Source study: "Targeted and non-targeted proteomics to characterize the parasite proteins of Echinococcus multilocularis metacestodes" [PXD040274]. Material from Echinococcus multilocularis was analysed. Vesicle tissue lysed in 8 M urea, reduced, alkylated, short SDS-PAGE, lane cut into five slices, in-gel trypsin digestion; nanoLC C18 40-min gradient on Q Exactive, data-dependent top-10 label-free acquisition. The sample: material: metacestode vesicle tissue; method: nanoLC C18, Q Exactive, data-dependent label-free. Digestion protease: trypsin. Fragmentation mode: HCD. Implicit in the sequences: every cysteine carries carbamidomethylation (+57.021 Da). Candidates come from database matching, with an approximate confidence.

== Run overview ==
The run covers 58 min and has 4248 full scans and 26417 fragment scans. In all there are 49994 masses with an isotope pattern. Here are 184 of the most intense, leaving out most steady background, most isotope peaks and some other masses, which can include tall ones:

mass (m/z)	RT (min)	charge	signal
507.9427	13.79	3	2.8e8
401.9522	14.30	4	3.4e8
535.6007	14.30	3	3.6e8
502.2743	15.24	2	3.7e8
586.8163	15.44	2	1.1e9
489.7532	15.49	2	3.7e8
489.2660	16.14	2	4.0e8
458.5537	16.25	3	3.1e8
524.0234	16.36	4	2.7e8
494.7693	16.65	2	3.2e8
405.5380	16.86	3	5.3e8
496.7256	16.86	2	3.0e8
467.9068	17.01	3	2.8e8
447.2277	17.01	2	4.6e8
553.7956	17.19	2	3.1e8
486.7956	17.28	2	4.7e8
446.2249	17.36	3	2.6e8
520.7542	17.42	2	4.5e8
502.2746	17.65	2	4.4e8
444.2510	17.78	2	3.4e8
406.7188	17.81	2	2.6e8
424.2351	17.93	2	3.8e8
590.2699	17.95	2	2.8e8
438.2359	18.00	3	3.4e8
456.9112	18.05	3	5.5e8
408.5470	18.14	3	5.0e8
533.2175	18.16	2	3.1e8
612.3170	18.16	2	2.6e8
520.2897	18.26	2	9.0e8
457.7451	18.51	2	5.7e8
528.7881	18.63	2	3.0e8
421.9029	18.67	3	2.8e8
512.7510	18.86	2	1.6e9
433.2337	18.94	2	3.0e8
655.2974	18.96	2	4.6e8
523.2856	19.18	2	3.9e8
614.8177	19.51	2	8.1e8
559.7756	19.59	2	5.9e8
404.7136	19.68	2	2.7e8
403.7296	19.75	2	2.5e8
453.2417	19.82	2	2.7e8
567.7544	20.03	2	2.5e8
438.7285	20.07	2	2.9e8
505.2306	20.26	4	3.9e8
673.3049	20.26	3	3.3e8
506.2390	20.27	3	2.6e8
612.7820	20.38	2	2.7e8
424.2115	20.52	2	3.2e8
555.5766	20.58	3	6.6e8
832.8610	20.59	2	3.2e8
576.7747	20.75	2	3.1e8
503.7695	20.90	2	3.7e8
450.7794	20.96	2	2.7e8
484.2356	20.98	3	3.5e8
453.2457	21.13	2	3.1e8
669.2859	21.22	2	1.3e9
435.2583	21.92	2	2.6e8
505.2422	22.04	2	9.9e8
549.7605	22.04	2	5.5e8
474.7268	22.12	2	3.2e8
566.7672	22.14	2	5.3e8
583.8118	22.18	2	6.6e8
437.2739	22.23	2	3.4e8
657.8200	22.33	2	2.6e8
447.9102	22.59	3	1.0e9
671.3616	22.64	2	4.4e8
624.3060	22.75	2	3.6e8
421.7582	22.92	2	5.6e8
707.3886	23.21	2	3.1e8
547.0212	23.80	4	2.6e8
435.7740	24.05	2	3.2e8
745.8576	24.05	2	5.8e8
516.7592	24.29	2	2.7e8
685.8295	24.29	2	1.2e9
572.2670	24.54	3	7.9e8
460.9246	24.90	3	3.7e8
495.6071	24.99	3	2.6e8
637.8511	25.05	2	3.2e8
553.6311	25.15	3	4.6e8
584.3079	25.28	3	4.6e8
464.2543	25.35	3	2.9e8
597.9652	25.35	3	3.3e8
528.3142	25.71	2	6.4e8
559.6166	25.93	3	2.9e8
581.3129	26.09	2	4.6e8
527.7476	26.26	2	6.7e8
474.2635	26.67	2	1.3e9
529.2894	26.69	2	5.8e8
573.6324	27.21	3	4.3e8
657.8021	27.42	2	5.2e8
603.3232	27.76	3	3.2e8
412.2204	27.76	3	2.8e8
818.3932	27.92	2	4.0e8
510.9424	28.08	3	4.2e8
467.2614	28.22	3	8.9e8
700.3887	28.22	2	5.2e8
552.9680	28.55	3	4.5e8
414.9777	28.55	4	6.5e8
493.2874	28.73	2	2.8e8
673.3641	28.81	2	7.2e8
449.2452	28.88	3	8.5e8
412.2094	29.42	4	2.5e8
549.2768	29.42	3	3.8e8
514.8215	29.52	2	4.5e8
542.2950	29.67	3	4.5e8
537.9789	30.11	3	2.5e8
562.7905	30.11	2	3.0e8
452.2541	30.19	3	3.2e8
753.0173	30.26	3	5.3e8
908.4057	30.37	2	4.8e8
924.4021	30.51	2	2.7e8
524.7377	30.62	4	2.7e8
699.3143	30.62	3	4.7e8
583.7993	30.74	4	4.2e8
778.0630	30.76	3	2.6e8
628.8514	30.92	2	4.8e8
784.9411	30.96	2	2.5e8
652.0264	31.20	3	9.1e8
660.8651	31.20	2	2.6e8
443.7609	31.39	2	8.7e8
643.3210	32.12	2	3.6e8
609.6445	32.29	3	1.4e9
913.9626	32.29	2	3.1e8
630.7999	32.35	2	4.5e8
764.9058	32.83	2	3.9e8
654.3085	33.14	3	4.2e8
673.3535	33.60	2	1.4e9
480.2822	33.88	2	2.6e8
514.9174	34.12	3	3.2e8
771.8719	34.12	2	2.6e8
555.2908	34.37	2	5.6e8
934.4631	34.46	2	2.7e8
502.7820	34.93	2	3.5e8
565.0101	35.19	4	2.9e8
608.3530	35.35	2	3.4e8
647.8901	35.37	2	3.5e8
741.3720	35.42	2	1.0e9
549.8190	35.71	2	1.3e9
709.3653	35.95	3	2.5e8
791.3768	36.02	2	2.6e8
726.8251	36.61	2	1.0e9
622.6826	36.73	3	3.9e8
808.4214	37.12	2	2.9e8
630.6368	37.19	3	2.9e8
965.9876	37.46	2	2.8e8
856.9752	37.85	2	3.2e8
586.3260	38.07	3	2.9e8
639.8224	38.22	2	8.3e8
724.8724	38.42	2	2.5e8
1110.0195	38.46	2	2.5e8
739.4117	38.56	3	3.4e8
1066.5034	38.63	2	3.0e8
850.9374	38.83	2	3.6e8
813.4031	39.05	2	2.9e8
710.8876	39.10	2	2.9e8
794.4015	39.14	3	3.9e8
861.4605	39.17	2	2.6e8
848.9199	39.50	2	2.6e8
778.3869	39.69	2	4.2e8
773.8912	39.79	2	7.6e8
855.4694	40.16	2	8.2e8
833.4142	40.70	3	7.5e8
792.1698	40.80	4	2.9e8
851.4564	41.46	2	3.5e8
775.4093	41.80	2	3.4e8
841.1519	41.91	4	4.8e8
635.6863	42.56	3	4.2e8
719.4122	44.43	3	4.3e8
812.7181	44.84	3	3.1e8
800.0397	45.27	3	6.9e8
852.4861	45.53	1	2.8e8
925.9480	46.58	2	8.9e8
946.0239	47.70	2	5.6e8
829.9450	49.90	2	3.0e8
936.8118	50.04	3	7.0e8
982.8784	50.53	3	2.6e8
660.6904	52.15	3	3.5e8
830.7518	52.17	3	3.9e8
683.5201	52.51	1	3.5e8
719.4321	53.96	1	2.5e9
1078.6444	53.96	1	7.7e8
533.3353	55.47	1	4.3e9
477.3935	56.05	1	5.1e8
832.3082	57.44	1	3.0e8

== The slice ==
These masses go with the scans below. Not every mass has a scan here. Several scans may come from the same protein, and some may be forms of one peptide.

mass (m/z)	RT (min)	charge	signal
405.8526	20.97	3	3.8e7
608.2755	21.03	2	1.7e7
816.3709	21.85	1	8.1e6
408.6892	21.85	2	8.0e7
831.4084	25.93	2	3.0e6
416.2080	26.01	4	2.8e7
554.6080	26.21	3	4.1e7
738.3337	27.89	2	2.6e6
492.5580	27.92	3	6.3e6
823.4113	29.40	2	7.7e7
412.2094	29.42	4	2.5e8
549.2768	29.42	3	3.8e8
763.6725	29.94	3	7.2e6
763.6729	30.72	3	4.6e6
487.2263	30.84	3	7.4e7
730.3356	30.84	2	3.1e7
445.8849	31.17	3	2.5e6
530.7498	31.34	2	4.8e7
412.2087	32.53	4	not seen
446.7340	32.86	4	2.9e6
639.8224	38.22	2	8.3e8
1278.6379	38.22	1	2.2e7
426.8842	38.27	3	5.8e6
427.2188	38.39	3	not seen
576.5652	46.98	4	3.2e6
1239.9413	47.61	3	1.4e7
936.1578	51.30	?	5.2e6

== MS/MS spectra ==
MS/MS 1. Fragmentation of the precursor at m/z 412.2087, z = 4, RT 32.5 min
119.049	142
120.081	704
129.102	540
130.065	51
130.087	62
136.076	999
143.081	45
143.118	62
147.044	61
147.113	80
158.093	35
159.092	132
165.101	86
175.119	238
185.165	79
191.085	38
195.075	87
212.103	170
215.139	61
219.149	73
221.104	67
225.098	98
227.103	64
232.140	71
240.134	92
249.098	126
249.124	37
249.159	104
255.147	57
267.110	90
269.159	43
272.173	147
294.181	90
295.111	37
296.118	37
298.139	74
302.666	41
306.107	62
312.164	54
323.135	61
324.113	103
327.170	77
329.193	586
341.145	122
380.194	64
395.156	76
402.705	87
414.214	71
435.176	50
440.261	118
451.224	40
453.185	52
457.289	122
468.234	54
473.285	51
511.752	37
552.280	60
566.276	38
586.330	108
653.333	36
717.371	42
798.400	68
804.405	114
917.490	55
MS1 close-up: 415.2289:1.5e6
Proposed sequence: YLEHWLSMEKPGR
Est. probability: 99%
Peak annotations: y1 = 175.119, y2 = 232.140, y3 = 329.193, y3(2+) = 165.101, y4 = 457.289, y5 = 586.330, y6 = 717.371, y7 = 804.405, y7(2+) = 402.705, y8 = 917.490, y10(3+) = 414.214, y1-NH3 = 158.093, y3-NH3 = 312.164, y4-NH3 = 440.261, a2 = 249.159, EH-H2O internal = 249.098, EH internal = 267.110, LEH internal = 380.194, EHW-H2O internal = 435.176, EHW internal = 453.185, LEHW internal = 566.276, imm(Y) = 136.076, imm(W) = 159.092

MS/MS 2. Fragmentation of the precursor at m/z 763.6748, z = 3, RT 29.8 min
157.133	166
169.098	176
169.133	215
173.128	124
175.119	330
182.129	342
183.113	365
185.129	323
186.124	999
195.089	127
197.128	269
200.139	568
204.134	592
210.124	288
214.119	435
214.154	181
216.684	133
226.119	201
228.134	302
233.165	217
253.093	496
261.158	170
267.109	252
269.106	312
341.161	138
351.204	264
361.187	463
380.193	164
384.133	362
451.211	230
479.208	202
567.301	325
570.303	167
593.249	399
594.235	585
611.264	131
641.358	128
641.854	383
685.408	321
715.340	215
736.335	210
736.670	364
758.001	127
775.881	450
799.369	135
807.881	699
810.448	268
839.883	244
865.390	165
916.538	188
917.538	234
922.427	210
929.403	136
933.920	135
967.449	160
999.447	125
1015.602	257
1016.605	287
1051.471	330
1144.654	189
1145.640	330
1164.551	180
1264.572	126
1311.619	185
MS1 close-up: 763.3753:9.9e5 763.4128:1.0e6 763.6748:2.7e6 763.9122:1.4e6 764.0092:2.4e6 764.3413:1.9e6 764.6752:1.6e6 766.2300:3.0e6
Proposed sequence: QVMHDPM(+15.99)AMRPFM(+15.99)GYNFGK
Est. probability: 25%
Also possible: QVMHDPMAM(+15.99)RPFM(+15.99)GYNFGK, probability 20%; QVMHDPM(+15.99)AM(+15.99)RPFMGYNFGK, probability 10%
The fragments leave the site open.
Peak annotations, assuming the first: y2 = 204.134, y3 = 351.204, y14(2+) = 839.883, b2 = 228.134, b5 = 611.264, y2-H2O = 186.124, y14-CH4SO(2+) = 807.881, b2-H2O = 210.124, b3-H2O = 341.161, b4-NH3 = 479.208, b5-H2O = 593.249, b5-NH3 = 594.235, a2 = 200.139, parent-NH3(3+) = 758.001, MHD internal = 384.133

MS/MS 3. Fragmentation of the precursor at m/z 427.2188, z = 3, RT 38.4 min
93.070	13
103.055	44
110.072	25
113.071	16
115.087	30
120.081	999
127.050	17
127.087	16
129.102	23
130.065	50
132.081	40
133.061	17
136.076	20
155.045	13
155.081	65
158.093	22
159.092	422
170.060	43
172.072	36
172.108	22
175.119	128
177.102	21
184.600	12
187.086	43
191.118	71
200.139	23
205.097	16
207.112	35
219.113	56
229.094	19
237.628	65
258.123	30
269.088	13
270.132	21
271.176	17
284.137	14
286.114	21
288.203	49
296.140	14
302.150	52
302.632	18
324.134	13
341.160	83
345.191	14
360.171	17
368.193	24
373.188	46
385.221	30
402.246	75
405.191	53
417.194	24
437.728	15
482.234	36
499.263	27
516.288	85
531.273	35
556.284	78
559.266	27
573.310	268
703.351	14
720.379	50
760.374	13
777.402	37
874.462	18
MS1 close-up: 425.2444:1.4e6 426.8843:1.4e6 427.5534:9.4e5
Proposed sequence: FAWPGFGNNIR selected as M+1
Est. probability: 99%
Peak annotations: y1 = 175.119, y2 = 288.203, y3 = 402.246, y4 = 516.288, y5 = 573.310, y6 = 720.379, y7 = 777.402, y8(2+) = 437.728, b2 = 219.113, b3 = 405.191, b5 = 559.266, y1-NH3 = 158.093, y2-NH3 = 271.176, y3-NH3 = 385.221, y4-NH3 = 499.263, y5-NH3 = 556.284, y6-NH3 = 703.351, y7-NH3 = 760.374, a2 = 191.118, a5 = 531.273, PG-CO internal = 127.087, PG internal = 155.081, GN internal = 172.072, GF-CO internal = 177.102, GF internal = 205.097, NN internal = 229.094, AW internal = 258.123, WP internal = 284.137, GNN internal = 286.114, PGF internal = 302.150, WPG internal = 341.160, imm(F) = 120.081, imm(W) = 159.092

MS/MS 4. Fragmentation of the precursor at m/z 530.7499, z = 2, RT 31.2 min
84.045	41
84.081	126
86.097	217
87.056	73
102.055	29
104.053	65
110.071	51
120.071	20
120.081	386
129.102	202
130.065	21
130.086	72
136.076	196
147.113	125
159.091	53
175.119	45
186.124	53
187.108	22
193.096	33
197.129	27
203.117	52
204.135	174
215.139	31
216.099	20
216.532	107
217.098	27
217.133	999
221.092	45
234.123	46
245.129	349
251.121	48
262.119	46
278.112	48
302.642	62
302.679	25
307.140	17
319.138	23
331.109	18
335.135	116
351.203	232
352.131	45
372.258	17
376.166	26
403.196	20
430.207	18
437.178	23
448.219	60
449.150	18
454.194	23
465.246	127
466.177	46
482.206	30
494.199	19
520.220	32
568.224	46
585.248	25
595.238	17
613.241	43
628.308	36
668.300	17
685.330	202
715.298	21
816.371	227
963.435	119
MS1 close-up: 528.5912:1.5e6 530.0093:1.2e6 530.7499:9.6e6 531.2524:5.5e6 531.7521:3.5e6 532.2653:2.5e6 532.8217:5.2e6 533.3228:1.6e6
Proposed sequence: PFMGYNFGK
Est. probability: 99%
Peak annotations: y1 = 147.113, y2 = 204.135, y3 = 351.203, y4 = 465.246, y5 = 628.308, y6 = 685.330, y7 = 816.371, y8 = 963.435, b2 = 245.129, b3 = 376.166, y1-H2O = 129.102, y1-NH3 = 130.086, y2-H2O = 186.124, y2-NH3 = 187.108, y4-NH3 = 448.219, y6-NH3 = 668.300, a2 = 217.133, GY-CO internal = 193.096, GY internal = 221.092, NF-CO internal = 234.123, NF internal = 262.119, YN internal = 278.112, NFG internal = 319.138, GYN internal = 335.135, MGY internal = 352.131, MGYN internal = 466.177, GYNF internal = 482.206, imm(K-NH3) = 84.081, imm(N) = 87.056, imm(M) = 104.053, imm(F) = 120.081, imm(Y) = 136.076

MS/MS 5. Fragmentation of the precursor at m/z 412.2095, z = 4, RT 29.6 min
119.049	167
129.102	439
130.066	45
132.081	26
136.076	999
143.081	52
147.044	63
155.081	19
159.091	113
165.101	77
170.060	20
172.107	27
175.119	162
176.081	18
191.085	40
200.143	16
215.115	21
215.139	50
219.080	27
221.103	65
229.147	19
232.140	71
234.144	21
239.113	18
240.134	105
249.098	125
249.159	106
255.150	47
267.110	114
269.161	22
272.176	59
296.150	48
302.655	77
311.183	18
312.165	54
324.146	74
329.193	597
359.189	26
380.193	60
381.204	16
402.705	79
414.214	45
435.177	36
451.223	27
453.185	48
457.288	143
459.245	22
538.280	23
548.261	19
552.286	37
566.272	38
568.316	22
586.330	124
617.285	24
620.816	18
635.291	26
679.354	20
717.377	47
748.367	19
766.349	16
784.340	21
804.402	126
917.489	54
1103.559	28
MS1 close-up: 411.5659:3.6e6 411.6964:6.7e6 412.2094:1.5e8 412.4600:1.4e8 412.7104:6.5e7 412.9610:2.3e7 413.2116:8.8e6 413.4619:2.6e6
Same precursor as scan 1, but 3 min earlier. Shared peaks include that scan's y3(2+), y4, y5, y6, y7, y7(2+), y8 and y10(3+).
Proposed sequence: YLEHWLSMEKPGR
Est. probability: 99%
Peak annotations: y1 = 175.119, y2 = 232.140, y3 = 329.193, y3(2+) = 165.101, y4 = 457.288, y4(2+) = 229.147, y5 = 586.330, y6 = 717.377, y6(2+) = 359.189, y7 = 804.402, y7(2+) = 402.705, y8 = 917.489, y8(2+) = 459.245, y9 = 1103.559, y9(2+) = 552.286, y10(2+) = 620.816, y10(3+) = 414.214, y2-NH3 = 215.115, y3-H2O = 311.183, y3-NH3 = 312.165, y5-H2O = 568.316, a2 = 249.159, PG internal = 155.081, SM-CO internal = 191.085, SM internal = 219.080, EH-CO internal = 239.113, EH-H2O internal = 249.098, EH internal = 267.110, HW-CO internal = 296.150, HW internal = 324.146, LEH internal = 380.193, EHW-H2O internal = 435.177, EHW internal = 453.185, LEHW internal = 566.272, imm(Y) = 136.076, imm(W) = 159.091

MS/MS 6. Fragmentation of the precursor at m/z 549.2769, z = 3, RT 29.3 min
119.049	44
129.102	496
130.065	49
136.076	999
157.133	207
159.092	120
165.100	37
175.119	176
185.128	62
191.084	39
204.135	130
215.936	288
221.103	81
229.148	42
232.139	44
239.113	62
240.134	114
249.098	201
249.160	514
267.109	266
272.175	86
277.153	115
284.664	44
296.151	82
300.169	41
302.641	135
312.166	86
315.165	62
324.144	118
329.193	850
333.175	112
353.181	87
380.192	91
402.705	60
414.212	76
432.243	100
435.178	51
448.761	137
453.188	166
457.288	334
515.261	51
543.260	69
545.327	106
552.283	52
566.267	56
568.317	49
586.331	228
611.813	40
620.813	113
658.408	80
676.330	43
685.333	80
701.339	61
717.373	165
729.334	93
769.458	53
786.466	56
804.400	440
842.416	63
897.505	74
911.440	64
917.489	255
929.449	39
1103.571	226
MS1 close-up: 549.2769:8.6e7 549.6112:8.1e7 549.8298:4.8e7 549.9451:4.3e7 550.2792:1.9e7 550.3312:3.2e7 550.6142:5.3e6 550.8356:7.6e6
The same neutral mass as scan 5, in a different charge state and at about the same time. Recurring here: scan 5's y6, y7, y7(2+), y8, y9, y9(2+), y10(2+) and y10(3+).
Proposed sequence: YLEHWLSMEKPGR
Est. probability: 99%
Peak annotations: y1 = 175.119, y2 = 232.139, y3 = 329.193, y3(2+) = 165.100, y4 = 457.288, y4(2+) = 229.148, y5 = 586.331, y6 = 717.373, y7 = 804.400, y7(2+) = 402.705, y8 = 917.489, y9 = 1103.571, y9(2+) = 552.283, y10(2+) = 620.813, y10(3+) = 414.212, y11(2+) = 685.333, b2 = 277.153, b4 = 543.260, b5 = 729.334, b6 = 842.416, b7 = 929.449, y3-NH3 = 312.166, y5-H2O = 568.317, y5-H2O(2+) = 284.664, y10-H2O(2+) = 611.813, y11-H2O(2+) = 676.330, b7-H2O = 911.440, a2 = 249.160, a4 = 515.261, a5 = 701.339, EH-CO internal = 239.113, EH-H2O internal = 249.098, EH internal = 267.109, WL-CO internal = 272.175, HW-CO internal = 296.151, WL internal = 300.169, HW internal = 324.144, LEH internal = 380.192, EHW-H2O internal = 435.178, EHW internal = 453.188, LEHW internal = 566.267, imm(Y) = 136.076, imm(W) = 159.092
Probably co-isolated: ALQQLLVEGK/2 at m/z 549.83, with b2 = 185.128, y2 = 204.135, y3 = 333.175, y4 = 432.243, y5 = 545.327, y6 = 658.408, y7 = 786.466

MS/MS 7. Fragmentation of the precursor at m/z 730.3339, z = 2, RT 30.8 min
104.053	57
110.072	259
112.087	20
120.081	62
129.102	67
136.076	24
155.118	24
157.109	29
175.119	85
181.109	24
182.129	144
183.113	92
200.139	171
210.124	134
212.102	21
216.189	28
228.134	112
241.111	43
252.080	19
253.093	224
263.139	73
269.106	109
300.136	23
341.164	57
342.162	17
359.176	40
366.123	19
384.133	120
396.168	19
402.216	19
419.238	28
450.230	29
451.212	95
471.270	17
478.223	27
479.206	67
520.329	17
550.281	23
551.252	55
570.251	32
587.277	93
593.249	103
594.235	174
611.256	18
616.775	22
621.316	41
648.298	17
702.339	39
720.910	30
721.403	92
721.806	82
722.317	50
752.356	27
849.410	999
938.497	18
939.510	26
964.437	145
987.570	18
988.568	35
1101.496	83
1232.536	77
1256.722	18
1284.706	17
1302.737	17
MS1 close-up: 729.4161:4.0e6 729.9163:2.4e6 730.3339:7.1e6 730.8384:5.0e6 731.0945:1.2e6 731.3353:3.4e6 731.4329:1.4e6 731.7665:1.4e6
Proposed sequence: QVMHDPMAMRPF
Est. probability: 99%
Peak annotations: y2 = 263.139, y3 = 419.238, y4 = 550.281, y5 = 621.316, y6 = 752.356, y7 = 849.410, y8 = 964.437, y9 = 1101.496, y9(2+) = 551.252, y10 = 1232.536, y10(2+) = 616.775, b2 = 228.134, b3 = 359.176, b5 = 611.256, y3-NH3 = 402.216, b2-H2O = 210.124, b3-H2O = 341.164, b4-H2O = 478.223, b4-NH3 = 479.206, b5-H2O = 593.249, b5-NH3 = 594.235, a2 = 200.139, MH-CO internal = 241.111, HD internal = 253.093, MH internal = 269.106, PMA internal = 300.136, MHD internal = 384.133, PMAMR internal = 587.277, imm(M) = 104.053, imm(H) = 110.072, imm(R-NH3) = 112.087, imm(F) = 120.081

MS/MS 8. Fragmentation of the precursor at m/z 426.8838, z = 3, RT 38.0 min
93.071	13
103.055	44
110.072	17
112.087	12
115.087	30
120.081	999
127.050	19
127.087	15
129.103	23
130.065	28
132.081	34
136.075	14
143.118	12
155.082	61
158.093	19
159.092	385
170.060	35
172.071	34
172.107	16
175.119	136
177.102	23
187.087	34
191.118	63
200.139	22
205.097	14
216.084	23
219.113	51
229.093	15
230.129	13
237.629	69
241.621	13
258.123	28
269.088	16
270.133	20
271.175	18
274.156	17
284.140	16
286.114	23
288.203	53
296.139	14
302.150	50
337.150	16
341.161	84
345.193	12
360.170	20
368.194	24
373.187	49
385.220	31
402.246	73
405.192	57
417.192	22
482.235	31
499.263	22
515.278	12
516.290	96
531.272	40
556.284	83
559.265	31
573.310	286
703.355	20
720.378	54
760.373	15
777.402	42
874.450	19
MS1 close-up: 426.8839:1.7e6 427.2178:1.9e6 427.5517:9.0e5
Proposed sequence: FAWPGFGNNIR
Est. probability: 99%
Peak annotations: y1 = 175.119, y2 = 288.203, y3 = 402.246, y4 = 516.290, y5 = 573.310, y6 = 720.378, y7 = 777.402, y8 = 874.450, b2 = 219.113, b3 = 405.192, b5 = 559.265, y1-NH3 = 158.093, y2-NH3 = 271.175, y3-NH3 = 385.220, y4-NH3 = 499.263, y5-NH3 = 556.284, y6-NH3 = 703.355, y7-NH3 = 760.373, a2 = 191.118, a5 = 531.272, PG-CO internal = 127.087, PG internal = 155.082, GN internal = 172.071, GF-CO internal = 177.102, GF internal = 205.097, NN internal = 229.093, AW-CO internal = 230.129, AW internal = 258.123, WP internal = 284.140, GNN internal = 286.114, PGF internal = 302.150, WPG internal = 341.161, imm(R-NH3) = 112.087, imm(F) = 120.081, imm(W) = 159.092

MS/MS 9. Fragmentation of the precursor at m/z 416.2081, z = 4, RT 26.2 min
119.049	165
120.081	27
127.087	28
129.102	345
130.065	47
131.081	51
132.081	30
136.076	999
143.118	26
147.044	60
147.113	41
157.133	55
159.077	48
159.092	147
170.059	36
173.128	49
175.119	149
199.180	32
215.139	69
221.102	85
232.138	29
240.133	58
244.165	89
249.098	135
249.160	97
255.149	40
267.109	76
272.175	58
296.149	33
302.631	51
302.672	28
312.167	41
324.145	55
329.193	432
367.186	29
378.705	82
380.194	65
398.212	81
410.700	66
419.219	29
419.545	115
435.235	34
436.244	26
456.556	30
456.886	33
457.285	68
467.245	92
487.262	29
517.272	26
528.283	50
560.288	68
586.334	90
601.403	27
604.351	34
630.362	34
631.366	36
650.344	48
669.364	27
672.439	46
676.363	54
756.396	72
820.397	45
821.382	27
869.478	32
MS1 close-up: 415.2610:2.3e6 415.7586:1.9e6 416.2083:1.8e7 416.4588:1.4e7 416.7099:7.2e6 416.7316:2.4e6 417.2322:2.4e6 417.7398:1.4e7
Against scan 5, the neutral mass is about 15.99 Da heavier. Recurring here: scan 5's y1, y2, y3, y4 and y5. Shifted by that mass, divided by the ion's charge: scan 5's y6(2+) to 367.186, y7 to 820.397, y7(2+) to 410.700, y8(2+) to 467.245, y9(2+) to 560.288.
Proposed sequence: YLEHWLSM(+15.99)EKPGR
Est. probability: 99%
Peak annotations: y1 = 175.119, y2 = 232.138, y3 = 329.193, y4 = 457.285, y5 = 586.334, y6(2+) = 367.186, y7 = 820.397, y7(2+) = 410.700, y8(2+) = 467.245, y9(2+) = 560.288, y10(3+) = 419.545, y3-NH3 = 312.167, y6-CH4SO = 669.364, y7-CH4SO = 756.396, y7-CH4SO(2+) = 378.705, y8-CH4SO = 869.478, y9-CH4SO(2+) = 528.283, a2 = 249.160, EH-H2O internal = 249.098, EH internal = 267.109, HW-CO internal = 296.149, HW internal = 324.145, LEH internal = 380.194, imm(Y) = 136.076, imm(W) = 159.092

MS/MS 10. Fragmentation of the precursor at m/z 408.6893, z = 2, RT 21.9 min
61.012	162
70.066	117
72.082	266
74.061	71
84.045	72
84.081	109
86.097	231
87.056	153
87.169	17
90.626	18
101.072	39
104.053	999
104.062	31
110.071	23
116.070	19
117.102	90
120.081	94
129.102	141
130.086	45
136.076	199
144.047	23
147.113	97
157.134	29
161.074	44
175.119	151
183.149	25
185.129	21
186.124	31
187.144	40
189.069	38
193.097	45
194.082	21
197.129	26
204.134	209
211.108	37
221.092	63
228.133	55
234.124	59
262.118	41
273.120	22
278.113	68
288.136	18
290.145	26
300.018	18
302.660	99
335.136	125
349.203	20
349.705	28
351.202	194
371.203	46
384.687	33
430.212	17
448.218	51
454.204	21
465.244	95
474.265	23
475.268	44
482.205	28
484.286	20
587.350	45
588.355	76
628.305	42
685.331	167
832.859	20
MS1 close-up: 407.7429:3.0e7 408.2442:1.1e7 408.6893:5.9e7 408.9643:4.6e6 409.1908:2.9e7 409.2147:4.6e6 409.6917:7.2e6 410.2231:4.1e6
Compared with scan 4, this peptide measures about 244.12 Da lighter. Shared peaks include scan 4's y1, y2, y3, y4, y5 and y6.
Proposed sequence: MGYNFGK
Est. probability: 99%
Peak annotations: y1 = 147.113, y2 = 204.134, y3 = 351.202, y4 = 465.244, y5 = 628.305, y6 = 685.331, b2 = 189.069, y1-H2O = 129.102, y1-NH3 = 130.086, y2-H2O = 186.124, y4-NH3 = 448.218, a2 = 161.074, GY-CO internal = 193.097, GY internal = 221.092, NF-CO internal = 234.124, NF internal = 262.118, YN internal = 278.113, GYN internal = 335.136, GYNF internal = 482.205, imm(K-NH3) = 84.081, imm(N) = 87.056, imm(M) = 104.053, imm(F) = 120.081, imm(Y) = 136.076

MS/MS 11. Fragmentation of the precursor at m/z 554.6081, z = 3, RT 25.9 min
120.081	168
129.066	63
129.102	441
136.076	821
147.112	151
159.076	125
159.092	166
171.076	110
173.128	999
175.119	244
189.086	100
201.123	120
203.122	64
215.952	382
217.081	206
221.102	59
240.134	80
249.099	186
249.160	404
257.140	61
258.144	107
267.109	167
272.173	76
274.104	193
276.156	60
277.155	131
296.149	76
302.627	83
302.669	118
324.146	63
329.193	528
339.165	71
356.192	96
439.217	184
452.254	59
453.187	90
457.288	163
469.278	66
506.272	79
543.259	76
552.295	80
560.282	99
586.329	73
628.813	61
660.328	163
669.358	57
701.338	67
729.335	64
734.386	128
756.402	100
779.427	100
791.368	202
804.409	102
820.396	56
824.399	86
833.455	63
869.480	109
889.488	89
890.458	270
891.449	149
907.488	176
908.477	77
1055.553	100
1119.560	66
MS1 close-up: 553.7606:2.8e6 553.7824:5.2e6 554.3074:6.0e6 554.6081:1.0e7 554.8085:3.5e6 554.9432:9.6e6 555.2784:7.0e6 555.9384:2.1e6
The same neutral mass as scan 9, in a different charge state and at about the same time. The peaks in common include scan 9's y1, y3, y4, y5, y7 and y9(2+).
Proposed sequence: YLEHWLSM(+15.99)EKPGR
Est. probability: 99%
Peak annotations: y1 = 175.119, y3 = 329.193, y4 = 457.288, y5 = 586.329, y7 = 820.396, y9 = 1119.560, y9(2+) = 560.282, y10(2+) = 628.813, b2 = 277.155, b4 = 543.259, b5 = 729.335, y7-CH4SO = 756.402, y8-CH4SO = 869.480, a2 = 249.160, a5 = 701.338, EHW internal = 453.187, imm(Y) = 136.076, imm(W) = 159.092

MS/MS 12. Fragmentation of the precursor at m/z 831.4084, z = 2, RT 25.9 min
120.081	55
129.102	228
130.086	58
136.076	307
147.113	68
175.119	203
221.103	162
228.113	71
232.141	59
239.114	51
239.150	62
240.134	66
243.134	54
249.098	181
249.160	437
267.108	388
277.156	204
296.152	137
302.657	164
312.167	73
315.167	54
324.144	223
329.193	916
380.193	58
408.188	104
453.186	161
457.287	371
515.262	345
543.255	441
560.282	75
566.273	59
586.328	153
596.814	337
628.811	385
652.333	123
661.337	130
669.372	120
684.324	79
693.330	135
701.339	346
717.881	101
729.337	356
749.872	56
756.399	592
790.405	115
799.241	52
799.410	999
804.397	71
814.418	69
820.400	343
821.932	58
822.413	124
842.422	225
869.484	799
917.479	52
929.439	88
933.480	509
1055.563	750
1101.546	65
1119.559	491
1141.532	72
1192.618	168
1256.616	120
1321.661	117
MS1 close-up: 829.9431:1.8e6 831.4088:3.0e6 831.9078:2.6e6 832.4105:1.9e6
The same neutral mass as scan 11, in a different charge state and at about the same time. The peaks in common include that scan's y1, y3, y4, y5, y7, y9, y9(2+) and y10(2+).
Proposed sequence: YLEHWLSM(+15.99)EKPGR
Est. probability: 99%
Peak annotations: y1 = 175.119, y2 = 232.141, y3 = 329.193, y4 = 457.287, y5 = 586.328, y7 = 820.400, y8 = 933.480, y9 = 1119.559, y9(2+) = 560.282, y10 = 1256.616, y10(2+) = 628.811, y11(2+) = 693.330, y12(2+) = 749.872, b2 = 277.156, b4 = 543.255, b5 = 729.337, b6 = 842.422, b7 = 929.439, y3-NH3 = 312.167, y7-CH4SO = 756.399, y8-CH4SO = 869.484, y9-CH4SO = 1055.563, y9-H2O = 1101.546, y10-CH4SO = 1192.618, y10-CH4SO(2+) = 596.814, y11-CH4SO = 1321.661, y11-CH4SO(2+) = 661.337, y11-H2O(2+) = 684.324, y12-CH4SO(2+) = 717.881, b9-CH4SO = 1141.532, a2 = 249.160, a4 = 515.262, a5 = 701.339, a6 = 814.418, parent-CH4SO(2+) = 799.410, parent-H2O(2+) = 822.413, EH-CO internal = 239.114, LE internal = 243.134, EH-H2O internal = 249.098, EH internal = 267.108, HW-CO internal = 296.152, HW internal = 324.144, LEH internal = 380.193, EHW internal = 453.186, LEHW internal = 566.273, imm(Y) = 136.076

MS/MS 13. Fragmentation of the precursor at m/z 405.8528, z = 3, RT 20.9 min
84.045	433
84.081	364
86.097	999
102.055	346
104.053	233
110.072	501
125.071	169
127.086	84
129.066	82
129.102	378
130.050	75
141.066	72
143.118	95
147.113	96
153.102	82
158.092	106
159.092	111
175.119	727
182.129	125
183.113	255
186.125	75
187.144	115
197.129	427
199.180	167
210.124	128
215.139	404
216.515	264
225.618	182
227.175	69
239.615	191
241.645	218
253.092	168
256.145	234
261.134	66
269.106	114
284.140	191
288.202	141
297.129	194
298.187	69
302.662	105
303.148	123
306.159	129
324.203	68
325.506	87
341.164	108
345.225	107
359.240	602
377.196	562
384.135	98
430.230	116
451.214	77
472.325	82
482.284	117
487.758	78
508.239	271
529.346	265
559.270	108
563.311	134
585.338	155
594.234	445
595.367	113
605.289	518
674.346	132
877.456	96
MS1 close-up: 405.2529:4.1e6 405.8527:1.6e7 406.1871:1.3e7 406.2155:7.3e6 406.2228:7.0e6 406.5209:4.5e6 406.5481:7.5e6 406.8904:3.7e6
Against scan 7, this peptide measures about 244.12 Da lighter. Moved by the same mass: scan 7's y3 to 175.119 (y1 here), y4 to 306.159 (y2 here), y5 to 377.196 (y3 here), y6 to 508.239 (y4 here), y7 to 605.289 (y5 here).
Proposed sequence: QVMHDPMAMR
Est. probability: 99%
Peak annotations: y1 = 175.119, y2 = 306.159, y3 = 377.196, y4 = 508.239, y5 = 605.289, y5(2+) = 303.148, y1-NH3 = 158.092, b2-H2O = 210.124, b3-H2O = 341.164, b4-H2O(2+) = 239.615, b5-NH3 = 594.234, b5-H2O(2+) = 297.129, MHD internal = 384.135, imm(Q-NH3) = 84.045, imm(M) = 104.053, imm(H) = 110.072

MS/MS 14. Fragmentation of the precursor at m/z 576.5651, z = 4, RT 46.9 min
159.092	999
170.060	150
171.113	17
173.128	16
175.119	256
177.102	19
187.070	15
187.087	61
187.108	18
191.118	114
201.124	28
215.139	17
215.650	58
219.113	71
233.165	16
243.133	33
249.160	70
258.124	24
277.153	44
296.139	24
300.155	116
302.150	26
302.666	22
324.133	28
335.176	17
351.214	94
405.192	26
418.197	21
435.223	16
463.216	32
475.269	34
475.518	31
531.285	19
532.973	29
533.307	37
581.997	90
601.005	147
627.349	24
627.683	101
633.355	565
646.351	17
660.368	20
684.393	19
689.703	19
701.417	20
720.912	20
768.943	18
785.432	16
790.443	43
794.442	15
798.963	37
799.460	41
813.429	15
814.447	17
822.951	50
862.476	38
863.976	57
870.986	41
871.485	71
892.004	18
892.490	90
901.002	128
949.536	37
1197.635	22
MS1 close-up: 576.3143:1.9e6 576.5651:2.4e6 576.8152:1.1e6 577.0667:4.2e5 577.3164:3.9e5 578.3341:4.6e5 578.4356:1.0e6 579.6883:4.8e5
Proposed sequence: FAWPGFGNNIRVIEWALRR selected as M+1
Est. probability: 90%
Peak annotations: y1 = 175.119, y5 = 701.417, y5(2+) = 351.214, y13(2+) = 798.963, y13(3+) = 532.973, y14(3+) = 581.997, y15(2+) = 901.002, y15(3+) = 601.005, y16(2+) = 949.536, y16(3+) = 633.355, y16(4+) = 475.269, b2 = 219.113, b3 = 405.192, y5-NH3 = 684.393, y6-NH3 = 813.429, y13-NH3(2+) = 790.443, y14-NH3(2+) = 863.976, y15-H2O(2+) = 892.004, y15-NH3(2+) = 892.490, a2 = 191.118, IE-CO internal = 215.139, IE internal = 243.133, AW internal = 258.124, PGF internal = 302.150, imm(W) = 159.092, y16(4+) M+1 = 475.518, y13(3+) M+1 = 533.307, y13(2+) M+1 = 799.460

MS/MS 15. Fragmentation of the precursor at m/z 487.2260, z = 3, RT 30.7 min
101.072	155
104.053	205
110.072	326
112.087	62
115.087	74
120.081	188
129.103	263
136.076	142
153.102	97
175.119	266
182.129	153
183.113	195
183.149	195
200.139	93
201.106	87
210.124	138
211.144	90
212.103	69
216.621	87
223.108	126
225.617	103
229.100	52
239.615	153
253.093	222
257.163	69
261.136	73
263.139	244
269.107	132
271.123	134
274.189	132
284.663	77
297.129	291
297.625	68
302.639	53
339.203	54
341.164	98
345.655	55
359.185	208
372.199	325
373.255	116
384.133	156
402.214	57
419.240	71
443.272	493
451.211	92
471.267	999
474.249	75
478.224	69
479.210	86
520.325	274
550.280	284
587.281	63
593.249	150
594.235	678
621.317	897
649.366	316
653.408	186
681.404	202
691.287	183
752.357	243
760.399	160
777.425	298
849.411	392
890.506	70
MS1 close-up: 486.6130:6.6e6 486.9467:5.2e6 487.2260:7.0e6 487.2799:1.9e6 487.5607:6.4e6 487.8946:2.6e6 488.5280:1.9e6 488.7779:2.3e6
Same neutral mass as scan 7, in a different charge state and at about the same time. Shared peaks include scan 7's y2, y3, y4, y5, y6 and y7.
Proposed sequence: QVMHDPMAMRPF
Est. probability: 99%
Peak annotations: y2 = 263.139, y3 = 419.240, y3(2+) = 210.124, y4 = 550.280, y5 = 621.317, y6 = 752.357, y7 = 849.411, y3-NH3 = 402.214, b3-H2O = 341.164, b4-H2O = 478.224, b4-NH3 = 479.210, b4-H2O(2+) = 239.615, b5-H2O = 593.249, b5-NH3 = 594.235, b5-H2O(2+) = 297.129, b6-NH3 = 691.287, b6-H2O(2+) = 345.655, a1 = 101.072, a2 = 200.139, PM-CO internal = 201.106, PM internal = 229.100, HD internal = 253.093, MH internal = 269.107, AMR internal = 359.185, MHD internal = 384.133, PMAMR internal = 587.281, imm(M) = 104.053, imm(H) = 110.072, imm(R-NH3) = 112.087, imm(F) = 120.081

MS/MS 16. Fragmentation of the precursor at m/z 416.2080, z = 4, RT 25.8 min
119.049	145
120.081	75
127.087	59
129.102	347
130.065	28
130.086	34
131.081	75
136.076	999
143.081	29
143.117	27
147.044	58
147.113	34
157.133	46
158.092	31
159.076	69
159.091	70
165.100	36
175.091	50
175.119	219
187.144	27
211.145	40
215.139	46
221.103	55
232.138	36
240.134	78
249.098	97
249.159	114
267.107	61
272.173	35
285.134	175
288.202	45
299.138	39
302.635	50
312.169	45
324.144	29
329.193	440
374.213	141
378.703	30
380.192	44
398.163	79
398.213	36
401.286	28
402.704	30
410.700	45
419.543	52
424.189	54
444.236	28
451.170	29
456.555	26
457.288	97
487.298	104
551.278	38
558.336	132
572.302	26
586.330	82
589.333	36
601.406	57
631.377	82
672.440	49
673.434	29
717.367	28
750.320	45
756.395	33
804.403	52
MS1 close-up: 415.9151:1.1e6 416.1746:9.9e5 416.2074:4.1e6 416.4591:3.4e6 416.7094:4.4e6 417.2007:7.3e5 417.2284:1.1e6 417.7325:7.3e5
The same precursor as scan 9 and at about the same time. The peaks in common include scan 9's y1, y2, y3, y4, y5, y7(2+) and y10(3+).
Proposed sequence: YLEHWLSM(+15.99)EKPGR
Est. probability: 75%
Also possible: YLEHW(+15.99)LSMEKPGR, probability 15%; YLEH(+15.99)WLSMEKPGR, probability 5%
The fragments leave the site open.
Peak annotations, assuming the first: y1 = 175.119, y2 = 232.138, y3 = 329.193, y3(2+) = 165.100, y4 = 457.288, y5 = 586.330, y7(2+) = 410.700, y10(3+) = 419.543, y1-NH3 = 158.092, y3-NH3 = 312.169, y7-CH4SO = 756.395, y7-CH4SO(2+) = 378.703, y9-H2O(2+) = 551.278, a2 = 249.159, EH-H2O internal = 249.098, EH internal = 267.107, HW internal = 324.144, LEH internal = 380.192, imm(Y) = 136.076, imm(W) = 159.091

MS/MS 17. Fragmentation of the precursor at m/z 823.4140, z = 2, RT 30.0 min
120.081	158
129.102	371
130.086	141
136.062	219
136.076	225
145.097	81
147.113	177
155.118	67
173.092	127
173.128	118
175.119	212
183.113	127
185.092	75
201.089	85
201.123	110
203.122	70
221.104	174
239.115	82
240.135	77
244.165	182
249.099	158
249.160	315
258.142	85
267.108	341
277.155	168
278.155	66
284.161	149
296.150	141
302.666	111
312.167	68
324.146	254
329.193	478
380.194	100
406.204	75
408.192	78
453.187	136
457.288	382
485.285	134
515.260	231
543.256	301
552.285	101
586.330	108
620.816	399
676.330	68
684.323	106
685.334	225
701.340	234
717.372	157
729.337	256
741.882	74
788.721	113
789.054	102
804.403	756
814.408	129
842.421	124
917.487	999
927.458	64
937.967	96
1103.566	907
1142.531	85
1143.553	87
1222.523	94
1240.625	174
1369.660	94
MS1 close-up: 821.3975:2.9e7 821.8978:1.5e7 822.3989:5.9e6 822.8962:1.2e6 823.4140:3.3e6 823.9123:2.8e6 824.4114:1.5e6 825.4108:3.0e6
The same neutral mass as scan 5, at another charge and at about the same time. The peaks in common include scan 5's y4, y5, y6, y7, y8, y9, y9(2+) and y10(2+).
Proposed sequence: YLEHWLSMEKPGR
Est. probability: 99%
Peak annotations: y1 = 175.119, y3 = 329.193, y4 = 457.288, y5 = 586.330, y6 = 717.372, y7 = 804.403, y8 = 917.487, y9 = 1103.566, y9(2+) = 552.285, y10 = 1240.625, y10(2+) = 620.816, y11 = 1369.660, y11(2+) = 685.334, y12(2+) = 741.882, b2 = 277.155, b4 = 543.256, b5 = 729.337, b6 = 842.421, y3-NH3 = 312.167, y11-H2O(2+) = 676.330, a2 = 249.160, a4 = 515.260, a5 = 701.340, parent-H2O(2+) = 814.408, LS-CO internal = 173.128, LS-H2O internal = 183.113, LS internal = 201.123, EH-CO internal = 239.115, EH-H2O internal = 249.099, EH internal = 267.108, HW-CO internal = 296.150, HW internal = 324.146, LEH internal = 380.194, EHW internal = 453.187, imm(Y) = 136.076

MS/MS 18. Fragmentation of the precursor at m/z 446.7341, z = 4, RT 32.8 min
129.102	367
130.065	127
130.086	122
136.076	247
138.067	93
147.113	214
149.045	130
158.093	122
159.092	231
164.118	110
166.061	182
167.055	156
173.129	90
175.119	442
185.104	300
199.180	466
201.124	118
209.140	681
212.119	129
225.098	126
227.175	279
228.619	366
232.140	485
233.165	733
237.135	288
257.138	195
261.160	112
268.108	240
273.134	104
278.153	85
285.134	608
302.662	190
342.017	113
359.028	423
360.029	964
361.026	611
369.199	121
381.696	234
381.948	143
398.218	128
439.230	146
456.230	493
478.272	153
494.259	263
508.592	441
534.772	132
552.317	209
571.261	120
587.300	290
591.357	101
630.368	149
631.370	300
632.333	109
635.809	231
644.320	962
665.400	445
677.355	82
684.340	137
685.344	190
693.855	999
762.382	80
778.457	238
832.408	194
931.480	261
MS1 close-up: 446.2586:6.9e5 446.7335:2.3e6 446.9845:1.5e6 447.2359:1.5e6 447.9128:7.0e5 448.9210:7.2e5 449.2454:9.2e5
Proposed sequence: IFHVNWFRLDSHGR
Est. probability: 99%
Peak annotations: y1 = 175.119, y2 = 232.140, y3 = 369.199, y3(2+) = 185.104, y4 = 456.230, y4(2+) = 228.619, y5 = 571.261, y6 = 684.340, y8(2+) = 494.259, y9(2+) = 587.300, y10(2+) = 644.320, y11(2+) = 693.855, y12(2+) = 762.382, y12(3+) = 508.592, y12(4+) = 381.696, b2 = 261.160, b3 = 398.218, y1-NH3 = 158.093, y10-NH3(2+) = 635.809, y11-NH3(2+) = 685.344, a2 = 233.165, HV-CO internal = 209.140, SH internal = 225.098, HV internal = 237.135, FH-CO internal = 257.138, FH internal = 285.134, imm(W) = 159.092, y12(4+) M+1 = 381.948

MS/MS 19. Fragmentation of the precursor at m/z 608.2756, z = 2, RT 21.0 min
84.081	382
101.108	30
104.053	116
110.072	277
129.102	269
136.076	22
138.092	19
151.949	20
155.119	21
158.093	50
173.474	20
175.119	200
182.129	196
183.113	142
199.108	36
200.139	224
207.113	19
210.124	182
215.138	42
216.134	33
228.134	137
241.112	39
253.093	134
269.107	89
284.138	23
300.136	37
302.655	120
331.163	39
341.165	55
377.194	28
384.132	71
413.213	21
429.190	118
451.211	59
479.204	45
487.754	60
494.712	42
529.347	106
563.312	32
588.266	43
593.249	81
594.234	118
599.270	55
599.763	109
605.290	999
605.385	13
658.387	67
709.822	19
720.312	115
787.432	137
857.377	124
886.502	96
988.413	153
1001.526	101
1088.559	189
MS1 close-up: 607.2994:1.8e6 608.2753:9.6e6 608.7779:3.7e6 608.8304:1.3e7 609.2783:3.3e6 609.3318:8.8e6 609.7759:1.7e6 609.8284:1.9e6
Same neutral mass as scan 13, in a different charge state and at about the same time. The peaks in common include scan 13's y1, y3 and y5.
Proposed sequence: QVMHDPMAMR
Est. probability: 99%
Peak annotations: y1 = 175.119, y3 = 377.194, y5 = 605.290, y6 = 720.312, y7 = 857.377, y7(2+) = 429.190, y8 = 988.413, y8(2+) = 494.712, b2 = 228.134, y1-NH3 = 158.093, y5-NH3 = 588.266, b2-H2O = 210.124, b3-H2O = 341.165, b4-NH3 = 479.204, b5-H2O = 593.249, b5-NH3 = 594.234, a2 = 200.139, parent-H2O(2+) = 599.270, parent-NH3(2+) = 599.763, MH-CO internal = 241.112, HD internal = 253.093, MH internal = 269.107, PMA internal = 300.136, MHD internal = 384.132, imm(M) = 104.053, imm(H) = 110.072

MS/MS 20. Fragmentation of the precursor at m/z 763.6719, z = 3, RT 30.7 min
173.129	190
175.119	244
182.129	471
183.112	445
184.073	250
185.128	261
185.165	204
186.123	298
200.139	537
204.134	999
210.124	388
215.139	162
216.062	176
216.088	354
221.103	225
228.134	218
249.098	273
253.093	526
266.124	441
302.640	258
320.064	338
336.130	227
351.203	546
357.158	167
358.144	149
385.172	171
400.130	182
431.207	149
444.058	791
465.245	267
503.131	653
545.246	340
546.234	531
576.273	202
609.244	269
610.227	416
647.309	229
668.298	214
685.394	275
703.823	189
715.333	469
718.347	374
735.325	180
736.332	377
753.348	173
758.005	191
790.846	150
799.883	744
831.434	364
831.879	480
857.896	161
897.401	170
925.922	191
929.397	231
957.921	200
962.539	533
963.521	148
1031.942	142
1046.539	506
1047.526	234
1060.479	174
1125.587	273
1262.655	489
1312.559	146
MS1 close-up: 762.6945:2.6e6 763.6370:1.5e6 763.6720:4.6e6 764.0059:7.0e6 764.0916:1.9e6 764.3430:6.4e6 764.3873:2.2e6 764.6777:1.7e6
Proposed sequence: QVM(+15.99)HDPM(+15.99)AMRPFMGYNFGK
Est. probability: 40%
Also possible: QVM(+15.99)HDPMAM(+15.99)RPFMGYNFGK, probability 30%; QVM(+15.99)HDPMAMRPFM(+15.99)GYNFGK, probability 15%
The fragments leave the site open.
Peak annotations, assuming the first: y2 = 204.134, y3 = 351.203, y4 = 465.245, y14(2+) = 831.879, y16(2+) = 957.921, b2 = 228.134, y2-H2O = 186.123, y6-NH3 = 668.298, y14-CH4SO(2+) = 799.883, y16-CH4SO(2+) = 925.922, b2-H2O = 210.124, b3-H2O = 357.158, b3-NH3 = 358.144, b5-H2O = 609.244, b5-NH3 = 610.227, a2 = 200.139, parent-NH3(3+) = 758.005, M(+15.99)HD internal = 400.130

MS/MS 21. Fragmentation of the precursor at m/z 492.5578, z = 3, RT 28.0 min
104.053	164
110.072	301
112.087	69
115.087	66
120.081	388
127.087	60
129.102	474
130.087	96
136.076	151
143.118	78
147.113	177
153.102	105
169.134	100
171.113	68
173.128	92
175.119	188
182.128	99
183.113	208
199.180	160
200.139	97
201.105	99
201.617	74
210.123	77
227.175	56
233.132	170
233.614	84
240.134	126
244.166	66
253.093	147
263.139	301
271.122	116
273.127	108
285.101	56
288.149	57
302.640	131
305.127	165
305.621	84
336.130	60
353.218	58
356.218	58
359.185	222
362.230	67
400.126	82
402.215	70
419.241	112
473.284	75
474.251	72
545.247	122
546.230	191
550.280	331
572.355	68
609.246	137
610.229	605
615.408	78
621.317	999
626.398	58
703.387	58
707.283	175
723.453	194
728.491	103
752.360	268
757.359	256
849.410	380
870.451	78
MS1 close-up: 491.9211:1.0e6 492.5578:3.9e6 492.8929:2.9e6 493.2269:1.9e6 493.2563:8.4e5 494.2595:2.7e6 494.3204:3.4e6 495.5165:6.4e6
Relative to scan 15, the neutral mass is about 16.00 Da heavier. Shared peaks include that scan's y2, y3, y3(2+), y4, y5, y6 and y7.
Proposed sequence: QVM(+15.99)HDPMAMRPF
Est. probability: 99%
Peak annotations: y2 = 263.139, y3 = 419.241, y3(2+) = 210.123, y4 = 550.280, y5 = 621.317, y6 = 752.360, y7 = 849.410, y3-NH3 = 402.215, b5-H2O = 609.246, b5-NH3 = 610.229, b5-H2O(2+) = 305.127, b5-NH3(2+) = 305.621, b6-NH3 = 707.283, a2 = 200.139, HD internal = 253.093, M(+15.99)H internal = 285.101, MR internal = 288.149, AMR internal = 359.185, M(+15.99)HD internal = 400.126, imm(M) = 104.053, imm(H) = 110.072, imm(R-NH3) = 112.087, imm(F) = 120.081

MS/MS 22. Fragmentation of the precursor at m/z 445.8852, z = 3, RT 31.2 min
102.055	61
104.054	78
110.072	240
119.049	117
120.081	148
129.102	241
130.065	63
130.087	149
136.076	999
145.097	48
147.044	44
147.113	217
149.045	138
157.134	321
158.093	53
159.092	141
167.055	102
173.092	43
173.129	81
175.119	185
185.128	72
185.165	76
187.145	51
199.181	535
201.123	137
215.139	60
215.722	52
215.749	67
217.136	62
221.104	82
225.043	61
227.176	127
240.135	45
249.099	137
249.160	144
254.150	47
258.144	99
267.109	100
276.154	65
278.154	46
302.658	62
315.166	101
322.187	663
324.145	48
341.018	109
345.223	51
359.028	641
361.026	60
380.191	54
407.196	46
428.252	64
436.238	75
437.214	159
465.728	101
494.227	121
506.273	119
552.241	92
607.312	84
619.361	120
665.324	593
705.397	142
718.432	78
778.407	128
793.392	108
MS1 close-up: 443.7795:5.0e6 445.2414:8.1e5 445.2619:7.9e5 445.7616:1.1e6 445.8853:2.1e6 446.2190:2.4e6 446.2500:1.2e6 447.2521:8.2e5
Relative to scan 1, the neutral mass is about 310.17 Da lighter. Moved by the same mass: that scan's y4 to 147.113 (y1 here), y5 to 276.154 (y2 here), y6 to 407.196 (y3 here), y7 to 494.227 (y4 here), y8 to 607.312 (y5 here).
Proposed sequence: YLEHWLSMEK
Est. probability: 99%
Peak annotations: y1 = 147.113, y2 = 276.154, y3 = 407.196, y4 = 494.227, y5 = 607.312, y6 = 793.392, y7(2+) = 465.728, y1-H2O = 129.102, y1-NH3 = 130.087, y2-H2O = 258.144, a2 = 249.160, LEH internal = 380.191, imm(E) = 102.055, imm(M) = 104.054, imm(H) = 110.072, imm(Y) = 136.076, imm(W) = 159.092

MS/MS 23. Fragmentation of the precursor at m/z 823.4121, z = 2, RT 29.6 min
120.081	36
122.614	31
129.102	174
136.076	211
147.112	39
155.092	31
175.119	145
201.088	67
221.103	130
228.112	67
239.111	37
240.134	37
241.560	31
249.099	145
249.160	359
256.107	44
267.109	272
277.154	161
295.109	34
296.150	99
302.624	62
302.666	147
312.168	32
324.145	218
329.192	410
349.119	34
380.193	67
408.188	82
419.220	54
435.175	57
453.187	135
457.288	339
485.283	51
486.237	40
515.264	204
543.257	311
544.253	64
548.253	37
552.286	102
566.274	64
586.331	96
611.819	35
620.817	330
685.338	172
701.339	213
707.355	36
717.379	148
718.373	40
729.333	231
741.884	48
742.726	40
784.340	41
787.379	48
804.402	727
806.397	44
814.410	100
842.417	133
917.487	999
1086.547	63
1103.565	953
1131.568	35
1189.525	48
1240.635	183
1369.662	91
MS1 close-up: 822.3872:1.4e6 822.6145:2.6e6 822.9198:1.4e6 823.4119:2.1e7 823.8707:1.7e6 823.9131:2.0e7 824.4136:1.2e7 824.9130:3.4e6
Same neutral mass as scan 5, at another charge and at about the same time. The peaks in common include scan 5's y3, y4, y5, y7, y8, y9, y9(2+) and y10(2+).
Proposed sequence: YLEHWLSMEKPGR
Est. probability: 99%
Peak annotations: y1 = 175.119, y3 = 329.192, y4 = 457.288, y5 = 586.331, y7 = 804.402, y8 = 917.487, y9 = 1103.565, y9(2+) = 552.286, y10 = 1240.635, y10(2+) = 620.817, y11 = 1369.662, y11(2+) = 685.338, y12(2+) = 741.884, b2 = 277.154, b4 = 543.257, b5 = 729.333, b6 = 842.417, b9 = 1189.525, y3-NH3 = 312.168, y7-NH3 = 787.379, y9-NH3 = 1086.547, a2 = 249.160, a4 = 515.264, a5 = 701.339, parent-H2O(2+) = 814.410, EH-CO internal = 239.111, EH-H2O internal = 249.099, EH internal = 267.109, HW-CO internal = 296.150, HW internal = 324.145, LEH internal = 380.193, EHW-H2O internal = 435.175, EHW internal = 453.187, MEKP internal = 486.237, LEHW internal = 566.274, imm(Y) = 136.076

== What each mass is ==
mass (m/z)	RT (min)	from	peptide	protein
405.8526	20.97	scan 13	QVMHDPMAMR	phosphoenolpyruvate carboxykinase (GTP) (I3NX80)
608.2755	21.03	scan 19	QVMHDPMAMR	phosphoenolpyruvate carboxykinase (GTP) (I3NX80)
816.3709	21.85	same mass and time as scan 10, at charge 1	MGYNFGK	phosphoenolpyruvate carboxykinase (GTP) (I3NX80)
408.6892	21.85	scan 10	MGYNFGK	phosphoenolpyruvate carboxykinase (GTP) (I3NX80)
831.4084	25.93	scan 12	YLEHWLSM(+15.99)EKPGR	phosphoenolpyruvate carboxykinase (GTP) (I3NX80)
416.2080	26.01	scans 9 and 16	YLEHWLSM(+15.99)EKPGR	phosphoenolpyruvate carboxykinase (GTP) (I3NX80)
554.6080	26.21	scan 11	YLEHWLSM(+15.99)EKPGR	phosphoenolpyruvate carboxykinase (GTP) (I3NX80)
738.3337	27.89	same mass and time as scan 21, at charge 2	QVM(+15.99)HDPMAMRPF	phosphoenolpyruvate carboxykinase (GTP) (I3NX80)
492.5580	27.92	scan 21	QVM(+15.99)HDPMAMRPF	phosphoenolpyruvate carboxykinase (GTP) (I3NX80)
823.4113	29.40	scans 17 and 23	YLEHWLSMEKPGR	phosphoenolpyruvate carboxykinase (GTP) (I3NX80)
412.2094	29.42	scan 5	YLEHWLSMEKPGR	phosphoenolpyruvate carboxykinase (GTP) (I3NX80)
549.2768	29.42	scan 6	YLEHWLSMEKPGR	phosphoenolpyruvate carboxykinase (GTP) (I3NX80)
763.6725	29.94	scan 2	QVMHDPM(+15.99)AMRPFM(+15.99)GYNFGK (only a guess)	phosphoenolpyruvate carboxykinase (GTP) (I3NX80), if the peptide is right
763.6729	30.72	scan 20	QVM(+15.99)HDPM(+15.99)AMRPFMGYNFGK (site uncertain)	phosphoenolpyruvate carboxykinase (GTP) (I3NX80)
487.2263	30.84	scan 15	QVMHDPMAMRPF	phosphoenolpyruvate carboxykinase (GTP) (I3NX80)
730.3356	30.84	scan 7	QVMHDPMAMRPF	phosphoenolpyruvate carboxykinase (GTP) (I3NX80)
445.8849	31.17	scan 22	YLEHWLSMEK	phosphoenolpyruvate carboxykinase (GTP) (I3NX80)
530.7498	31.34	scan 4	PFMGYNFGK	phosphoenolpyruvate carboxykinase (GTP) (I3NX80)
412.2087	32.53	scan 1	YLEHWLSMEKPGR	phosphoenolpyruvate carboxykinase (GTP) (I3NX80)
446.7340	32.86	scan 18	IFHVNWFRLDSHGR	phosphoenolpyruvate carboxykinase (GTP) (I3NX80)
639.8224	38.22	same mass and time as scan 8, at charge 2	FAWPGFGNNIR	phosphoenolpyruvate carboxykinase (GTP) (I3NX80)
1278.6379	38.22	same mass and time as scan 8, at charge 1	FAWPGFGNNIR	phosphoenolpyruvate carboxykinase (GTP) (I3NX80)
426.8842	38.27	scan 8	FAWPGFGNNIR	phosphoenolpyruvate carboxykinase (GTP) (I3NX80)
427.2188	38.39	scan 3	FAWPGFGNNIR selected as M+1	phosphoenolpyruvate carboxykinase (GTP) (I3NX80)
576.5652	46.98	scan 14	FAWPGFGNNIRVIEWALRR selected as M+1	phosphoenolpyruvate carboxykinase (GTP) (I3NX80)
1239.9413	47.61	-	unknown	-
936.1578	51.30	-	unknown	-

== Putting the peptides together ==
- Scans 1, 3, 4, 5, 6, 7, 8, 9, 10, 11, 12, 13, 14, 15, 16, 17, 18, 19, 20, 21, 22 and 23: 10 peptides of phosphoenolpyruvate carboxykinase (GTP) (I3NX80). These scans cover residues 498-529 and 534-566 of its 644 residues. Scan 2 may belong here too.